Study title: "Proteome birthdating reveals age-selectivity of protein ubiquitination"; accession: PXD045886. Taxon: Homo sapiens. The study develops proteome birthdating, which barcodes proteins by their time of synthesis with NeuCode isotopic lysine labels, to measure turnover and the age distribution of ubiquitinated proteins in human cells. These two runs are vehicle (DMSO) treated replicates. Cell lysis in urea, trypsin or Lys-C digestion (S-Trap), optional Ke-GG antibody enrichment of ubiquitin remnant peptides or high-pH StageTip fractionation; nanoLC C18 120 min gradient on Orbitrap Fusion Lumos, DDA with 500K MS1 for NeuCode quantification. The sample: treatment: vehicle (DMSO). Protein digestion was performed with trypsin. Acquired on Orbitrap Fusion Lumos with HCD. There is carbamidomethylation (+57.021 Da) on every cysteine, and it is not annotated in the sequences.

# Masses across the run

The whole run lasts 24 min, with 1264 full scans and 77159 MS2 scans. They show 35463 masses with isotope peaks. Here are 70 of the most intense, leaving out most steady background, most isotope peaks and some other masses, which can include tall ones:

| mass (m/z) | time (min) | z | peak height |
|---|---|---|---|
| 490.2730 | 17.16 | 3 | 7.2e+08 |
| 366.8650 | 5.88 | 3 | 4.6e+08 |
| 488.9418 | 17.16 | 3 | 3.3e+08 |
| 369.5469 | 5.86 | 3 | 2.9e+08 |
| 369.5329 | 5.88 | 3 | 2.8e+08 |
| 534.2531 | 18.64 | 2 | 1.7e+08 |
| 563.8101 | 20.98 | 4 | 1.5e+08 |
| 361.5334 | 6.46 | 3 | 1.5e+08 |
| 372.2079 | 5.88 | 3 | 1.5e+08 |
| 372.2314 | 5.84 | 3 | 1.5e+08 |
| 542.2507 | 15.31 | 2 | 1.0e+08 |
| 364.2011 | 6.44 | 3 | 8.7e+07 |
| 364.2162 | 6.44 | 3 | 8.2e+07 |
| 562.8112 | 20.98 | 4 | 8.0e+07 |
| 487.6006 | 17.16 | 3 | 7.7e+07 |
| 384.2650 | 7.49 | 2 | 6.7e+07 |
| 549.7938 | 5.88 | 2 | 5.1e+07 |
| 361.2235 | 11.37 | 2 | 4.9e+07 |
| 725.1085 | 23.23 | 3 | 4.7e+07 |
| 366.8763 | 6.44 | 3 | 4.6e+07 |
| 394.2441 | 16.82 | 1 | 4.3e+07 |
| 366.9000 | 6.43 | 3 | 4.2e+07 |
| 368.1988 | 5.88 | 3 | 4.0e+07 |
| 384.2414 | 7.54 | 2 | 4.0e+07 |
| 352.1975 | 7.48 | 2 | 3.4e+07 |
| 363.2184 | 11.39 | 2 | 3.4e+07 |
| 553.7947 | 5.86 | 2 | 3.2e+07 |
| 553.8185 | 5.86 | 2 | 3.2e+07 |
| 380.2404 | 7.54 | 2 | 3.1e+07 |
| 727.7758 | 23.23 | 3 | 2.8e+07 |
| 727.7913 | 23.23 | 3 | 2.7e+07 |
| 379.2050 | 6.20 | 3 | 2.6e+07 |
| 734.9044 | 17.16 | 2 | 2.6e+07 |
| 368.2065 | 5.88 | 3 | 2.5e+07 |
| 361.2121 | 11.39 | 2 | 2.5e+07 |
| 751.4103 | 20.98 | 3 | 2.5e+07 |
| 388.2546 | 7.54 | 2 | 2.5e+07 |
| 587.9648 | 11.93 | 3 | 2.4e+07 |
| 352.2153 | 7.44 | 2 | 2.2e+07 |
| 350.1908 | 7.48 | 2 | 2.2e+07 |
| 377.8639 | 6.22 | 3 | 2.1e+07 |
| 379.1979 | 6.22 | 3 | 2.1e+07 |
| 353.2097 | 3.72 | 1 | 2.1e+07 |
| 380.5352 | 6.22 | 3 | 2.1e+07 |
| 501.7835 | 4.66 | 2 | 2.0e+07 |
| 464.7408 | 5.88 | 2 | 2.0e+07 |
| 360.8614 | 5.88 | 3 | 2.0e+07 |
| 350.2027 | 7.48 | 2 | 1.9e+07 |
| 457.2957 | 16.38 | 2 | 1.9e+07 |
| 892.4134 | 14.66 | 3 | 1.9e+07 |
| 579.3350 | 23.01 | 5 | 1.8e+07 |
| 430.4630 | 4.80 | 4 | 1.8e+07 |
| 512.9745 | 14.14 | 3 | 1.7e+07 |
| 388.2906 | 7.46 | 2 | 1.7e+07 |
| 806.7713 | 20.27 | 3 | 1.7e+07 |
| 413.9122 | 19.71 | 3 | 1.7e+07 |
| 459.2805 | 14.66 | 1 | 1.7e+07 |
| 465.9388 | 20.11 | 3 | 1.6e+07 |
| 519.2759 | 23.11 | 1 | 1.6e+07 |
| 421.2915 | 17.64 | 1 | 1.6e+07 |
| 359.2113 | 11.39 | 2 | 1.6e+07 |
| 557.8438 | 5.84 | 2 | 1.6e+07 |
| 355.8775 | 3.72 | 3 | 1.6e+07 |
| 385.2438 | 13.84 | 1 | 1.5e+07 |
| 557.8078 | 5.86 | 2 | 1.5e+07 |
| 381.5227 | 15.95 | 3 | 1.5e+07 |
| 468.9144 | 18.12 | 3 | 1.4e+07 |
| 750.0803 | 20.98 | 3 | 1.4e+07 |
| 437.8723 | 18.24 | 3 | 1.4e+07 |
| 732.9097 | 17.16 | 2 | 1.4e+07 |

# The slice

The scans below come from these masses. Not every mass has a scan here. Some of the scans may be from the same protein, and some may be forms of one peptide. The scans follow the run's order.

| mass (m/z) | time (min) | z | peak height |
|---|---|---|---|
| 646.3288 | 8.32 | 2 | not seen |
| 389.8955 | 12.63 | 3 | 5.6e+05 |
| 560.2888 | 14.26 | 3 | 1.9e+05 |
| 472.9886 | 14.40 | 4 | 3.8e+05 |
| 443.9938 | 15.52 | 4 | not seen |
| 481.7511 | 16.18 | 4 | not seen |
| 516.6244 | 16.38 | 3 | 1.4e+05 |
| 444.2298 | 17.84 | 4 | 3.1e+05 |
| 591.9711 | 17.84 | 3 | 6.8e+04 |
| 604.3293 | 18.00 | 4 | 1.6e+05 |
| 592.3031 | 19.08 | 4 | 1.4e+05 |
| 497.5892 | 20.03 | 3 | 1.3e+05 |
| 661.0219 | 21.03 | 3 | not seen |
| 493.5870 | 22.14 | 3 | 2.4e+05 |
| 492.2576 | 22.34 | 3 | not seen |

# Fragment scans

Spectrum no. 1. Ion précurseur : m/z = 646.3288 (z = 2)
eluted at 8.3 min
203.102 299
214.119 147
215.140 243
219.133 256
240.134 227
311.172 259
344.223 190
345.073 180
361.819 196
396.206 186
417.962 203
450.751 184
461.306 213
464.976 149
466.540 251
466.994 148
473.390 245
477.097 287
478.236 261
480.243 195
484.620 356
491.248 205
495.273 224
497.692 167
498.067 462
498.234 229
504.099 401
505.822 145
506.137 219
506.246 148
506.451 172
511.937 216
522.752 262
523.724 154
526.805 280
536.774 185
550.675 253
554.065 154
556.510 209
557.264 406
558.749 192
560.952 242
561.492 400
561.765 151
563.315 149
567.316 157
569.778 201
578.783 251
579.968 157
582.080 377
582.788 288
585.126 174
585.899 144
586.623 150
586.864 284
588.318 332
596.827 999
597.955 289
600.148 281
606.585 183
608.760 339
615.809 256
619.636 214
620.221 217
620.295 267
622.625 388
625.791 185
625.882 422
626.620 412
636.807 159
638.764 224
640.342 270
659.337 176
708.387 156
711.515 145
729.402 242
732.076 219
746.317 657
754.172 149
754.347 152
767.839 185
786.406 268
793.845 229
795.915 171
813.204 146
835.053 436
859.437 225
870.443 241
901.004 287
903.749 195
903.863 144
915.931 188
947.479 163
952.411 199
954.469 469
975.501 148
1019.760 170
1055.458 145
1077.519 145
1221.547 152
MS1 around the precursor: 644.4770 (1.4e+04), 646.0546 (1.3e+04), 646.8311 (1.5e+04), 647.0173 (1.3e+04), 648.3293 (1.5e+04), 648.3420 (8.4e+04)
First choice: LTNSK(+114.04)QGETTV
Confidence: 90%
Not ruled out: n/a
From: Frizzled-1 (FZD1, Q9UP38)
Interpreted peaks:
  215.140 b2
  219.133 y2
  311.172 b3-H2O
  506.246 y5
  578.783 b10-H2O++
  640.342 b5-H2O
  786.406 b6
  954.469 b8-H2O
  1077.519 y9

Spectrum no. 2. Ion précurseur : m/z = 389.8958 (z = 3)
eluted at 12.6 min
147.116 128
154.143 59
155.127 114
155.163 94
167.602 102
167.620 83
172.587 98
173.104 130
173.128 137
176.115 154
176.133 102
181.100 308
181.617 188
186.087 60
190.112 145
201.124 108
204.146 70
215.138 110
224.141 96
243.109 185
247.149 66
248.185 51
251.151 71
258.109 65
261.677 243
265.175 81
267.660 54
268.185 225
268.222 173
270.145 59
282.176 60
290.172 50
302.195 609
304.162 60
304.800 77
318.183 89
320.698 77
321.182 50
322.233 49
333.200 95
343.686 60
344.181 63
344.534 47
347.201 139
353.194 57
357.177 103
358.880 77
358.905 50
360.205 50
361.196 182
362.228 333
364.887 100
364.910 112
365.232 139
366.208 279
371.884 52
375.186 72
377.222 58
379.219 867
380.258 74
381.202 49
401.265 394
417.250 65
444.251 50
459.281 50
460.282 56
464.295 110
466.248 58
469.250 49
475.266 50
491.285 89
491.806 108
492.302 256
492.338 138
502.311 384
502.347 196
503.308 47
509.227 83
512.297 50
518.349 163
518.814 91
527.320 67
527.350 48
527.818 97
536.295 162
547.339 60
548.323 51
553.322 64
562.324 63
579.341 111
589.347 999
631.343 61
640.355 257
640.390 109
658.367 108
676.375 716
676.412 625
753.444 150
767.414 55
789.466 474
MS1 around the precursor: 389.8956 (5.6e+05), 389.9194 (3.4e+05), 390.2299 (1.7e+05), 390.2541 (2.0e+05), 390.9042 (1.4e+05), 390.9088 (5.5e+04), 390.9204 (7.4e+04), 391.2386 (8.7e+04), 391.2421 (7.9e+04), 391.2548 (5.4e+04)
First choice: no reliable match

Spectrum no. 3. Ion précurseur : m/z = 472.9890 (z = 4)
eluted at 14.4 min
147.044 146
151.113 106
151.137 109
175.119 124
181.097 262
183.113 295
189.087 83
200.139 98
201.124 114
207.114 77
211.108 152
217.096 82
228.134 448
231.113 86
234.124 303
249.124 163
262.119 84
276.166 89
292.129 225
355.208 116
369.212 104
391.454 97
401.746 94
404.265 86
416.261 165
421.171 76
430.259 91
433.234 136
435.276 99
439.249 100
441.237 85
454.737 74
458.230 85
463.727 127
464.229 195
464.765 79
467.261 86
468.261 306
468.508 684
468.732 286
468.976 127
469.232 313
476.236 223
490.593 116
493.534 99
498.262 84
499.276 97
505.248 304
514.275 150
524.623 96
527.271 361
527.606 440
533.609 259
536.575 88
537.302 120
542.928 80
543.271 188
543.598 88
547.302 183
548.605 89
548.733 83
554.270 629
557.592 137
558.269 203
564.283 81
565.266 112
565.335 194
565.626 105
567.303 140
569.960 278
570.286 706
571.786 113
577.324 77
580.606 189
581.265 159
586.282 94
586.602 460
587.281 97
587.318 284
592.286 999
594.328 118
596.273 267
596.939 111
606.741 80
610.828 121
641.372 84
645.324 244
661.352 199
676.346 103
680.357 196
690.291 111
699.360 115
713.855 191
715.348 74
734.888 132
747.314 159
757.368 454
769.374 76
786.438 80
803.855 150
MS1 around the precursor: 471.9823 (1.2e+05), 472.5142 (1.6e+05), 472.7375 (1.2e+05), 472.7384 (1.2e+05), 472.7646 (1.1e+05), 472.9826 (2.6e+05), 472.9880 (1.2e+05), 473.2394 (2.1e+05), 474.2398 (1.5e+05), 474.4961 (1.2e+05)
First choice: YQEFTDHLVK(+114.04)THTR
Confidence: 85%
Not ruled out: something unlisted (15%)
From: Small ribosomal subunit protein uS5 (RPS2, P15880)
Interpreted peaks:
  175.119 y1
  207.114 y3++
  249.124 y4-NH3++
  276.166 y2
  292.129 b2
  369.212 y8+++
  421.171 b3
  441.237 y10+++
  468.732 precursor-NH3++++
  514.275 y4
  610.828 y9++
  661.352 y10++
  734.888 y11++

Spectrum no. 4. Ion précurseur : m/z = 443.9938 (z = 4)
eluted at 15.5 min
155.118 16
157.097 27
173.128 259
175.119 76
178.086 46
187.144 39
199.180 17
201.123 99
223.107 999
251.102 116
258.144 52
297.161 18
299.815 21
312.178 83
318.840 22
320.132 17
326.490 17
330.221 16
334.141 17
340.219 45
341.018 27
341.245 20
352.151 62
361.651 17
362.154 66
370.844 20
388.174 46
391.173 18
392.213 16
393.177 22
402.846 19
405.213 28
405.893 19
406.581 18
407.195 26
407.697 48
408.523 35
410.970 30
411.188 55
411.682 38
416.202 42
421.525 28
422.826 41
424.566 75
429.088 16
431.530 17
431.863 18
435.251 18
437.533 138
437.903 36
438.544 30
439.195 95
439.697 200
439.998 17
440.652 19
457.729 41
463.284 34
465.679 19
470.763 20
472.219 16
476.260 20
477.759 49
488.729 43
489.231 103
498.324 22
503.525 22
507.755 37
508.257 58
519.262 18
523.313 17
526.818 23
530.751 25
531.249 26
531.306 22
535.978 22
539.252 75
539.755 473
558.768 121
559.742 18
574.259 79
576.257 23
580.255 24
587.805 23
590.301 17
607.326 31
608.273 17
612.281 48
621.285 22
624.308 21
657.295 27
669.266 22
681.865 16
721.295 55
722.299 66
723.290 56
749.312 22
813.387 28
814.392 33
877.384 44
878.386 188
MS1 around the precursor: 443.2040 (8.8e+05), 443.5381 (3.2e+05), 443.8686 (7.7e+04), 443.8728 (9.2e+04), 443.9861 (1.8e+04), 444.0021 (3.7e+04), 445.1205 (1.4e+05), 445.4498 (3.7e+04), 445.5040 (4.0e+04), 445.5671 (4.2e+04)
First choice: unknown

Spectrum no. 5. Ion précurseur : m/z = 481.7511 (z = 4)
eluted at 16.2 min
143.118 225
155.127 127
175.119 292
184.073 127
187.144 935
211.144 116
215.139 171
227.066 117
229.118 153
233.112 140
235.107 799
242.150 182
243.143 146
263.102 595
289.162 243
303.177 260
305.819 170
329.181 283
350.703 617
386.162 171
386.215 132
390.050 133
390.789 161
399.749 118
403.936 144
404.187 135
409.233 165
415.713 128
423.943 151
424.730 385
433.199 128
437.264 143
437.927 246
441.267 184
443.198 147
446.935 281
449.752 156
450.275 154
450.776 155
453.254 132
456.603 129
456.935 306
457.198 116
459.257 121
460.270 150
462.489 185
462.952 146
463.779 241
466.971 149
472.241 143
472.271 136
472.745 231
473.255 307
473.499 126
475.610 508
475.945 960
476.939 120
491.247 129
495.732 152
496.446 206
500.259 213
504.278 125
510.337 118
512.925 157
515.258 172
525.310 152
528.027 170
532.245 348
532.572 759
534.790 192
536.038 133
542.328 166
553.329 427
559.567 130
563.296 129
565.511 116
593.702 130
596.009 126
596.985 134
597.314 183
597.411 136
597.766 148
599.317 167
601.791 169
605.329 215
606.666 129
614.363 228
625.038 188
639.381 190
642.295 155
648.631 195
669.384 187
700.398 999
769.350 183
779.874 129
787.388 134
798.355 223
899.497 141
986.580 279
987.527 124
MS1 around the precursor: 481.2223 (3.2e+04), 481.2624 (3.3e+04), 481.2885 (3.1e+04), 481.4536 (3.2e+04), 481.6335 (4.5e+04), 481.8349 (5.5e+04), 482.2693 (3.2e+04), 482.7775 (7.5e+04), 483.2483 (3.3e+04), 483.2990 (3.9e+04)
First choice: no confident match

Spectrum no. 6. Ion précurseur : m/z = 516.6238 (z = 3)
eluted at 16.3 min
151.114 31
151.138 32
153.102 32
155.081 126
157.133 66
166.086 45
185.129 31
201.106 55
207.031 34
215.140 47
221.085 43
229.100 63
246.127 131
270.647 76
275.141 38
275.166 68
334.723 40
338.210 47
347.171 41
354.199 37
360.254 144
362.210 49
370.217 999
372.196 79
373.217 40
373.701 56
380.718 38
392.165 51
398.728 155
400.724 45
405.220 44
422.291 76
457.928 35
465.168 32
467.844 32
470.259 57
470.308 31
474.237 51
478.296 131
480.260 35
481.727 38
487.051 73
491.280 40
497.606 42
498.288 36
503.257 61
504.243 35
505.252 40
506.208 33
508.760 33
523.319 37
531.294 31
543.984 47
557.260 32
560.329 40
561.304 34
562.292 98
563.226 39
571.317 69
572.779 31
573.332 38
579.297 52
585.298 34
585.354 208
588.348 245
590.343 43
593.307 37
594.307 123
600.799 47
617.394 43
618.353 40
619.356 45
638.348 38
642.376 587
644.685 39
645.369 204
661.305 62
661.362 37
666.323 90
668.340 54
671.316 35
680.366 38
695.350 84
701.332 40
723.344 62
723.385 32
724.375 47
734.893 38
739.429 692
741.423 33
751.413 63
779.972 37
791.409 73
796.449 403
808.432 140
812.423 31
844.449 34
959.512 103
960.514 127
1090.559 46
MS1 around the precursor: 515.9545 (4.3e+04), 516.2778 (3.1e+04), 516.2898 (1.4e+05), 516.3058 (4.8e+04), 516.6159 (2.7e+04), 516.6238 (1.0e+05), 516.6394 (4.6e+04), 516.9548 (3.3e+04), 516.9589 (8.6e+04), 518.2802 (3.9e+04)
First choice: no peptide assigned

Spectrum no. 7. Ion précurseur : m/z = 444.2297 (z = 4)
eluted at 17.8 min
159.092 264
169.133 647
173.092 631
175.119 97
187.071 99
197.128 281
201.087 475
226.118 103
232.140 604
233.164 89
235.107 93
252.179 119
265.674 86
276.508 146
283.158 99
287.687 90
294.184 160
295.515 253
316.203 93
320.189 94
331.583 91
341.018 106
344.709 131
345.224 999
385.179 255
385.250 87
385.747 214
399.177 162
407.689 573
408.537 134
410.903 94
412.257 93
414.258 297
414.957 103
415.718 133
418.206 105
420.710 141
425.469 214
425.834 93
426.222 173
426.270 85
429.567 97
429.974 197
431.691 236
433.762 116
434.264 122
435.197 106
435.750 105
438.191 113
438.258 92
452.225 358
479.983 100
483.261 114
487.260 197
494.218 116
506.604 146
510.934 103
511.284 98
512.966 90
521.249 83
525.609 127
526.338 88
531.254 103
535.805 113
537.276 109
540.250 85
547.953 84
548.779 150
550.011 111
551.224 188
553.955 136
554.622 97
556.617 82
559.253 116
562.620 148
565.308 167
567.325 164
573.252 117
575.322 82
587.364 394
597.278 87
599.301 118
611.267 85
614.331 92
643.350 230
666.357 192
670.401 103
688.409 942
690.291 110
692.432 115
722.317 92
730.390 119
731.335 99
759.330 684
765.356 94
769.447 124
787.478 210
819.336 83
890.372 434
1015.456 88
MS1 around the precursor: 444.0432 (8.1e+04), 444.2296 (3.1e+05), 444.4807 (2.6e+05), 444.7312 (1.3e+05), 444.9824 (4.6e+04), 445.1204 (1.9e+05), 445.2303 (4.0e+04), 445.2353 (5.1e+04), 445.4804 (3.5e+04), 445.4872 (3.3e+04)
First choice: AEDKEWMPVTK(+114.04)LGR
Confidence: 99%
Not ruled out: n/a
From: Small ribosomal subunit protein uS5 (RPS2, P15880)
Interpreted peaks:
  159.092 imm. W
  173.092 a2
  175.119 y1
  201.087 b2
  232.140 y2
  294.184 y4++
  295.515 y7+++
  344.709 y5++
  345.224 y3
  433.762 y7-H2O++
  434.264 y7-H2O++ iso1
  494.218 b8++
  559.253 int. DKEW
  573.252 b5
  587.364 y4
  670.401 y5-H2O
  688.409 y5
  731.335 a6
  759.330 b6
  787.478 y6
  890.372 b7
Probably co-isolated: HYYSITINYR (3+, m/z 443.89): y3 452.225, b4 551.224, y4 565.308, y5 666.357, b6 765.356

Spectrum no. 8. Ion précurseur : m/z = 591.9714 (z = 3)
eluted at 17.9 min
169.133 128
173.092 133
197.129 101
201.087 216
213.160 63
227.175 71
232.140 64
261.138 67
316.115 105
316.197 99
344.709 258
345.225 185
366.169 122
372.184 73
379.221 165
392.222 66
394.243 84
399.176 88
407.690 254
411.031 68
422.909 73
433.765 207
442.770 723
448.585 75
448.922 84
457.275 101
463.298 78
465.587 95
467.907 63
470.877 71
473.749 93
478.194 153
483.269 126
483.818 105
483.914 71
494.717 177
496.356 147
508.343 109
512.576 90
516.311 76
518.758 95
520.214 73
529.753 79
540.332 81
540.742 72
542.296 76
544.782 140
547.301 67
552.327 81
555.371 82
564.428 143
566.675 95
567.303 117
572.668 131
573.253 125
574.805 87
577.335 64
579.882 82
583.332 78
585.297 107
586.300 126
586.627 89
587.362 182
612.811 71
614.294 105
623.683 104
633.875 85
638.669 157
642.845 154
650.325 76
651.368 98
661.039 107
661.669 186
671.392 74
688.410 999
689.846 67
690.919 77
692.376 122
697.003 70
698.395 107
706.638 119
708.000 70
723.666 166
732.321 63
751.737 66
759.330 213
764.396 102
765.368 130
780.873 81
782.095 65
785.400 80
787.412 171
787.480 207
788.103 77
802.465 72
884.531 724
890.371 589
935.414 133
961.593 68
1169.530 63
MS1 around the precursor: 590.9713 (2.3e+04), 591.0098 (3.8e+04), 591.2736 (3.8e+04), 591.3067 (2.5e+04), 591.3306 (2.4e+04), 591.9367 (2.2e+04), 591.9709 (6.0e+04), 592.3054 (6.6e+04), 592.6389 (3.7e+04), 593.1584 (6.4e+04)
The same neutral mass as scan 7, at another charge and at about the same time. The peaks in common include scan 7's b6, b7, y2, y3, y4, y5, y5++ and y6.
First choice: AEDKEWMPVTK(+114.04)LGR
Confidence: 99%
Not ruled out: n/a
From: Small ribosomal subunit protein uS5 (RPS2, P15880)
Interpreted peaks:
  169.133 int. PV-CO
  173.092 a2
  197.129 int. PV
  201.087 b2
  232.140 y2
  316.115 b3
  344.709 y5++
  345.225 y3
  394.243 y6++
  433.765 y7-H2O++
  442.770 y7++
  457.275 int. TK(+114.04)L
  573.253 b5
  586.300 precursor-NH3+++
  587.362 y4
  688.410 y5
  759.330 b6
  787.412 y12++
  787.480 y6
  884.531 y7
  890.371 b7
  1169.530 b10-H2O

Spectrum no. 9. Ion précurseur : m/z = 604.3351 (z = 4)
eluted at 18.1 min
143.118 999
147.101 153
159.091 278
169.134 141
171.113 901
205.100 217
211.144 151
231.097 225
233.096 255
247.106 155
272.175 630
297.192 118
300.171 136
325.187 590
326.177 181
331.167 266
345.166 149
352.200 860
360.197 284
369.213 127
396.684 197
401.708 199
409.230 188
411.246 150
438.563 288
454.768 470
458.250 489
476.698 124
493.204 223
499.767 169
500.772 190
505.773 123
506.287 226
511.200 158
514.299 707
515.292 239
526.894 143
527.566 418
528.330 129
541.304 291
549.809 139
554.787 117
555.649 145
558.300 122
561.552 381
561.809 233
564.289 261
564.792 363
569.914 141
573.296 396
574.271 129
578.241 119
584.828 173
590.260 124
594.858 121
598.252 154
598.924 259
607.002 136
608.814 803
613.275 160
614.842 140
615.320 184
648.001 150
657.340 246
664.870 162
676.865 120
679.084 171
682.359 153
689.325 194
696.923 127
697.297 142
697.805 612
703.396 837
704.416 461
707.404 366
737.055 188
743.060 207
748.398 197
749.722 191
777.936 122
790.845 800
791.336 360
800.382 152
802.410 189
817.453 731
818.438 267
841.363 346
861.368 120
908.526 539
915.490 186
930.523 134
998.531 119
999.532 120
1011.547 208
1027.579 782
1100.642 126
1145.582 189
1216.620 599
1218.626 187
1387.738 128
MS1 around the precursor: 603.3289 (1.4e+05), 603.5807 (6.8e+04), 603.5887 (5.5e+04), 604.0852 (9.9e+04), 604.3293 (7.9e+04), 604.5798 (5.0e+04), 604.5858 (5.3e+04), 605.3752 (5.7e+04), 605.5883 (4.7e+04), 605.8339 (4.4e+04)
First choice: unassigned

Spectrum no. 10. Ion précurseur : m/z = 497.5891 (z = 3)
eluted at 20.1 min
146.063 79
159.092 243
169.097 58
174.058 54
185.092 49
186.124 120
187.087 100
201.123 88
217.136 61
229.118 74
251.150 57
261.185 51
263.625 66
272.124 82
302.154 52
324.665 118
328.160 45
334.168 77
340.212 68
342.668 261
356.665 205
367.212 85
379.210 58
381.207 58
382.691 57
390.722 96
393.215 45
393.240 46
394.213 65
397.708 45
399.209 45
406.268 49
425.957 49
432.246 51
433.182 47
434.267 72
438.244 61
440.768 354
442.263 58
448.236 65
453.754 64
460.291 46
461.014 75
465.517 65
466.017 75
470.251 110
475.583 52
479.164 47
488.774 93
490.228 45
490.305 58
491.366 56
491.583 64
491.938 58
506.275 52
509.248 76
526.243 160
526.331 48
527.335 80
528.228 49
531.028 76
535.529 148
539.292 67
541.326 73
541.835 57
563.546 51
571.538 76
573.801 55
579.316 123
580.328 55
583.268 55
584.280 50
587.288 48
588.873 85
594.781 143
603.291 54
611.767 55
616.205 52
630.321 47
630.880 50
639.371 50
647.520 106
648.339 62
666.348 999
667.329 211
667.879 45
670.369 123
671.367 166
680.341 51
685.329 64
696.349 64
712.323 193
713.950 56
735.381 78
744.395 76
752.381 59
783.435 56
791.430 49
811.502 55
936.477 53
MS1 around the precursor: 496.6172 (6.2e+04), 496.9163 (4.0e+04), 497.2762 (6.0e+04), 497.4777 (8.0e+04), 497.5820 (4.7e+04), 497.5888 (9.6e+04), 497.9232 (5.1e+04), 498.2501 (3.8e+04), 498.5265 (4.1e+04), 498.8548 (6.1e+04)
First choice: LHQM(+15.99)WLSWNQK(+4.03)
Confidence: 99%
Not ruled out: n/a
From: Perilipin-3 (PLIN3, O60664)
Interpreted peaks:
  159.092 imm. W
  251.150 b2
  261.185 y2-H2O
  263.625 b4++
  356.665 b5++
  379.210 b3
  393.240 y3
  491.583 precursor-H2O+++
  526.243 b4
  579.316 y4
  648.339 y5-H2O
  666.348 y5
  712.323 b5

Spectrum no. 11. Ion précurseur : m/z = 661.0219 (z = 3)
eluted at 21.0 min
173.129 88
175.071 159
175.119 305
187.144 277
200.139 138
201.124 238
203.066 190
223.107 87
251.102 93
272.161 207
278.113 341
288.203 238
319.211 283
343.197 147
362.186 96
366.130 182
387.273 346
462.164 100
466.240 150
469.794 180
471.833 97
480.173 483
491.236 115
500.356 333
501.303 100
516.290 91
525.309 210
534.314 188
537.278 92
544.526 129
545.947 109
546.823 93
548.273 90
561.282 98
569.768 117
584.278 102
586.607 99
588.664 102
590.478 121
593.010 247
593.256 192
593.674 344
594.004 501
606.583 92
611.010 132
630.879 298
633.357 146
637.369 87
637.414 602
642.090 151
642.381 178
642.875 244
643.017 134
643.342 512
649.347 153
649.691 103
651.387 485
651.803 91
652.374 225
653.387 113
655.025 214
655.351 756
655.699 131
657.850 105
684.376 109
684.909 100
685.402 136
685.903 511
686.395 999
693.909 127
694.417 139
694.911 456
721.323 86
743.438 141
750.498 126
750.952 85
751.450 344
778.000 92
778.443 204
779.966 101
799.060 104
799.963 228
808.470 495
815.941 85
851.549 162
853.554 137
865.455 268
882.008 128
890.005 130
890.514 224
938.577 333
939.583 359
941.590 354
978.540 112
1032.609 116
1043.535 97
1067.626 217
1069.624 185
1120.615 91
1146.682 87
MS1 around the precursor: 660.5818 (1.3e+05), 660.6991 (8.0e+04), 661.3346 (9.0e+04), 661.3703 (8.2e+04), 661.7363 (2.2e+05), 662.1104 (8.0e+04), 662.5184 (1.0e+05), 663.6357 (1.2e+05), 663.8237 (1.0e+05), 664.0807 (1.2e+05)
First choice: no peptide assigned

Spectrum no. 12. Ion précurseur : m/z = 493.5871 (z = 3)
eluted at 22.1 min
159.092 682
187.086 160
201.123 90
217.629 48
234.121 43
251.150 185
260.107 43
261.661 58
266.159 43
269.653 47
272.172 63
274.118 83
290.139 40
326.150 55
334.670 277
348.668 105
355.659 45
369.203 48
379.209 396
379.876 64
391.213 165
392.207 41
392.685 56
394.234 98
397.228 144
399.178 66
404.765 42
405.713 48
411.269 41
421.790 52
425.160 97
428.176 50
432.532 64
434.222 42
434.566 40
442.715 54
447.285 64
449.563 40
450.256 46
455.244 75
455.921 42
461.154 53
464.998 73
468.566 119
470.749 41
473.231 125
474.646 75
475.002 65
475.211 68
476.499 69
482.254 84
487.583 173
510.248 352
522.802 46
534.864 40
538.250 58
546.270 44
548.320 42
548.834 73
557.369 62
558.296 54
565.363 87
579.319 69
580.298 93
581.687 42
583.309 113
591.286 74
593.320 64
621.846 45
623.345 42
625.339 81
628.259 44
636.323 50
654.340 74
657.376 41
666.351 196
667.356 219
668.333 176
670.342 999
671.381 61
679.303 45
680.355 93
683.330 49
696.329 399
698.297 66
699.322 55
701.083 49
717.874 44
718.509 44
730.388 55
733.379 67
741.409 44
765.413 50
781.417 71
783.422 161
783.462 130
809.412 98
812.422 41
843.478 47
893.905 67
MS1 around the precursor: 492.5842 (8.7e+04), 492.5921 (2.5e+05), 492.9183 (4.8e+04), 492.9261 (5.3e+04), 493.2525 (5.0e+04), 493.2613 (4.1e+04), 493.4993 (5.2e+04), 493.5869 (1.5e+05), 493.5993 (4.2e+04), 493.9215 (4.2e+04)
First choice: LHQMWLSWNQK(+8.01)
Confidence: 99%
Not ruled out: n/a
From: Perilipin-3 (PLIN3, O60664)
Interpreted peaks:
  159.092 imm. W
  201.123 int. LS
  251.150 b2
  260.107 int. QM
  266.159 y2-NH3
  274.118 int. SW
  348.668 b5++
  379.209 b3
  397.228 y3
  482.254 a4
  487.583 precursor-H2O+++
  510.248 b4
  583.309 y4
  668.333 a5
  670.342 y5
  679.303 b5-NH3
  683.330 y10++
  696.329 b5
  765.413 y6-H2O
  781.417 a6
  783.422 y6
  809.412 b6

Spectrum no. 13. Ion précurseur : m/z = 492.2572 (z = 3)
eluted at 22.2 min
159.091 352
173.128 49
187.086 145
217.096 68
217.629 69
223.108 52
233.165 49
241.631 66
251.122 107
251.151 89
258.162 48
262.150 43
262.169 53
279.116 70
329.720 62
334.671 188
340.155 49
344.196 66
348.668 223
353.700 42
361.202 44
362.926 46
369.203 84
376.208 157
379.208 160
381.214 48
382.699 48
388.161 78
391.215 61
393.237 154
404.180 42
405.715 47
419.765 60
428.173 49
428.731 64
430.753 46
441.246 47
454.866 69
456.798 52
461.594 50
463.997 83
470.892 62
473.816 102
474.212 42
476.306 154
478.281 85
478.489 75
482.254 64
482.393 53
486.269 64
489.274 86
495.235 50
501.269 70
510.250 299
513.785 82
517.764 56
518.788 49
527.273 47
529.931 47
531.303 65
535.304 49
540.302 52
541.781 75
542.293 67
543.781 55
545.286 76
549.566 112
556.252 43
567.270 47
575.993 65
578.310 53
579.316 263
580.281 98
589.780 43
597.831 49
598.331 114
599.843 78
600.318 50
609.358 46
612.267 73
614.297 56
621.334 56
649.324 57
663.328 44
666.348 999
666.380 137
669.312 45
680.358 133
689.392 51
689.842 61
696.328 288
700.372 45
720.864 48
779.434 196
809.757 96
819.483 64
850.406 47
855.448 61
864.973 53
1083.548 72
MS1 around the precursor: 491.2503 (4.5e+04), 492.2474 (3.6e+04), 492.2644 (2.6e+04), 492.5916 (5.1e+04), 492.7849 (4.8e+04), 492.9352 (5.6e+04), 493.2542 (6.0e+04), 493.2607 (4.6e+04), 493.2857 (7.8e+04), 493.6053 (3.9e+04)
Against scan 10, this peptide measures about 16.00 Da lighter. Shared peaks include scan 10's b2, b3, y3, y4 and y5. Shifted by that mass, divided by the ion's charge: that scan's b4 to 510.250, b5 to 696.328, b5++ to 348.668.
First choice: LHQMWLSWNQK(+4.03)
Confidence: 99%
Not ruled out: n/a
From: Perilipin-3 (PLIN3, O60664)
Interpreted peaks:
  159.091 imm. W
  251.151 b2
  262.169 y2-NH3
  340.155 b5-NH3++
  348.668 b5++
  361.202 b3-H2O
  376.208 y3-NH3
  379.208 b3
  381.214 y6-H2O++
  388.161 int. SWN
  393.237 y3
  482.254 a4
  510.250 b4
  579.316 y4
  589.780 b9-H2O++
  649.324 y5-NH3
  666.348 y5
  696.328 b5
  779.434 y6

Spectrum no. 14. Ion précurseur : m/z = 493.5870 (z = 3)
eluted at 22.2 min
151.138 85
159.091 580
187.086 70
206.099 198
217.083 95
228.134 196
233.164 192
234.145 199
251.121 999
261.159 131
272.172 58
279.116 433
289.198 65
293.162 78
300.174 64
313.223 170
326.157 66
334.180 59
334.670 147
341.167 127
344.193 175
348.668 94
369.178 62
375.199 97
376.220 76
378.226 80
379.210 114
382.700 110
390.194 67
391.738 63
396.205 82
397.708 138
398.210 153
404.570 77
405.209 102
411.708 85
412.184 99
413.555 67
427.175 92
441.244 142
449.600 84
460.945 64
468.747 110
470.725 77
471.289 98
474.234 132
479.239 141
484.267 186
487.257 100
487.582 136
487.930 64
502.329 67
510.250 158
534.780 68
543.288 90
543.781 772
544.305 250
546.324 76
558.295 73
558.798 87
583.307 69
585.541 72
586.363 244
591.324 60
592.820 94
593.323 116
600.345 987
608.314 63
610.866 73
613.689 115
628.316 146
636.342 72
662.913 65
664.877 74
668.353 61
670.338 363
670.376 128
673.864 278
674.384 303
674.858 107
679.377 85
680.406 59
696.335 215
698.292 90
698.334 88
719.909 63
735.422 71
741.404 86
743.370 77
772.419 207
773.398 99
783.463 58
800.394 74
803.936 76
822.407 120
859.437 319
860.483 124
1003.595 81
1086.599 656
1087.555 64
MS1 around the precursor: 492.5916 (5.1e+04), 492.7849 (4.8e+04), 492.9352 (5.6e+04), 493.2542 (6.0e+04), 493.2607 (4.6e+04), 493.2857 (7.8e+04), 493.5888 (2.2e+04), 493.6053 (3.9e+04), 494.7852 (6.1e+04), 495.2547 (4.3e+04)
First choice: LHQMWLSWNQK(+8.01)
Confidence: 25%
Not ruled out: something unlisted (75%)
From: Perilipin-3 (PLIN3, O60664), if the peptide is right
Interpreted peaks:
  159.091 imm. W
  348.668 b5++
  379.210 b3
  396.205 b6-H2O++
  405.209 b6++
  487.582 precursor-H2O+++
  510.250 b4
  583.307 y4
  670.338 y5
  696.335 b5

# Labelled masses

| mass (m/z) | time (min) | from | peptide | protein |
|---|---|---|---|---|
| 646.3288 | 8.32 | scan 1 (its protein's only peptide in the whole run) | LTNSK(+114.04)QGETTV | FZD1 (rests on one peptide) |
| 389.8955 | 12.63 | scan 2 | unassigned | - |
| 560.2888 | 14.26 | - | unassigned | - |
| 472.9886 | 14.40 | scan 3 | YQEFTDHLVK(+114.04)THTR | RPS2 |
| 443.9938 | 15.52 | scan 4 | unassigned | - |
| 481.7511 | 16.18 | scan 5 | unassigned | - |
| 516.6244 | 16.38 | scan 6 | unassigned | - |
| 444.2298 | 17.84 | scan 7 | AEDKEWMPVTK(+114.04)LGR | RPS2 |
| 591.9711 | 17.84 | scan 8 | AEDKEWMPVTK(+114.04)LGR | RPS2 |
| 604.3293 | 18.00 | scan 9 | unassigned | - |
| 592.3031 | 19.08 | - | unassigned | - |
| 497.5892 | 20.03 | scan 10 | LHQM(+15.99)WLSWNQK(+4.03) | PLIN3 |
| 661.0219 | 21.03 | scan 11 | unassigned | - |
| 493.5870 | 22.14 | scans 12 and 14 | LHQMWLSWNQK(+8.01) | PLIN3 |
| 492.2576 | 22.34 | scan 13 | LHQMWLSWNQK(+4.03) | PLIN3 |

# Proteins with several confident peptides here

- Scans 3, 7 and 8: 2 peptides of Small ribosomal subunit protein uS5 (RPS2, P15880). These scans cover residues 55-68 and 266-279 of its 293 residues.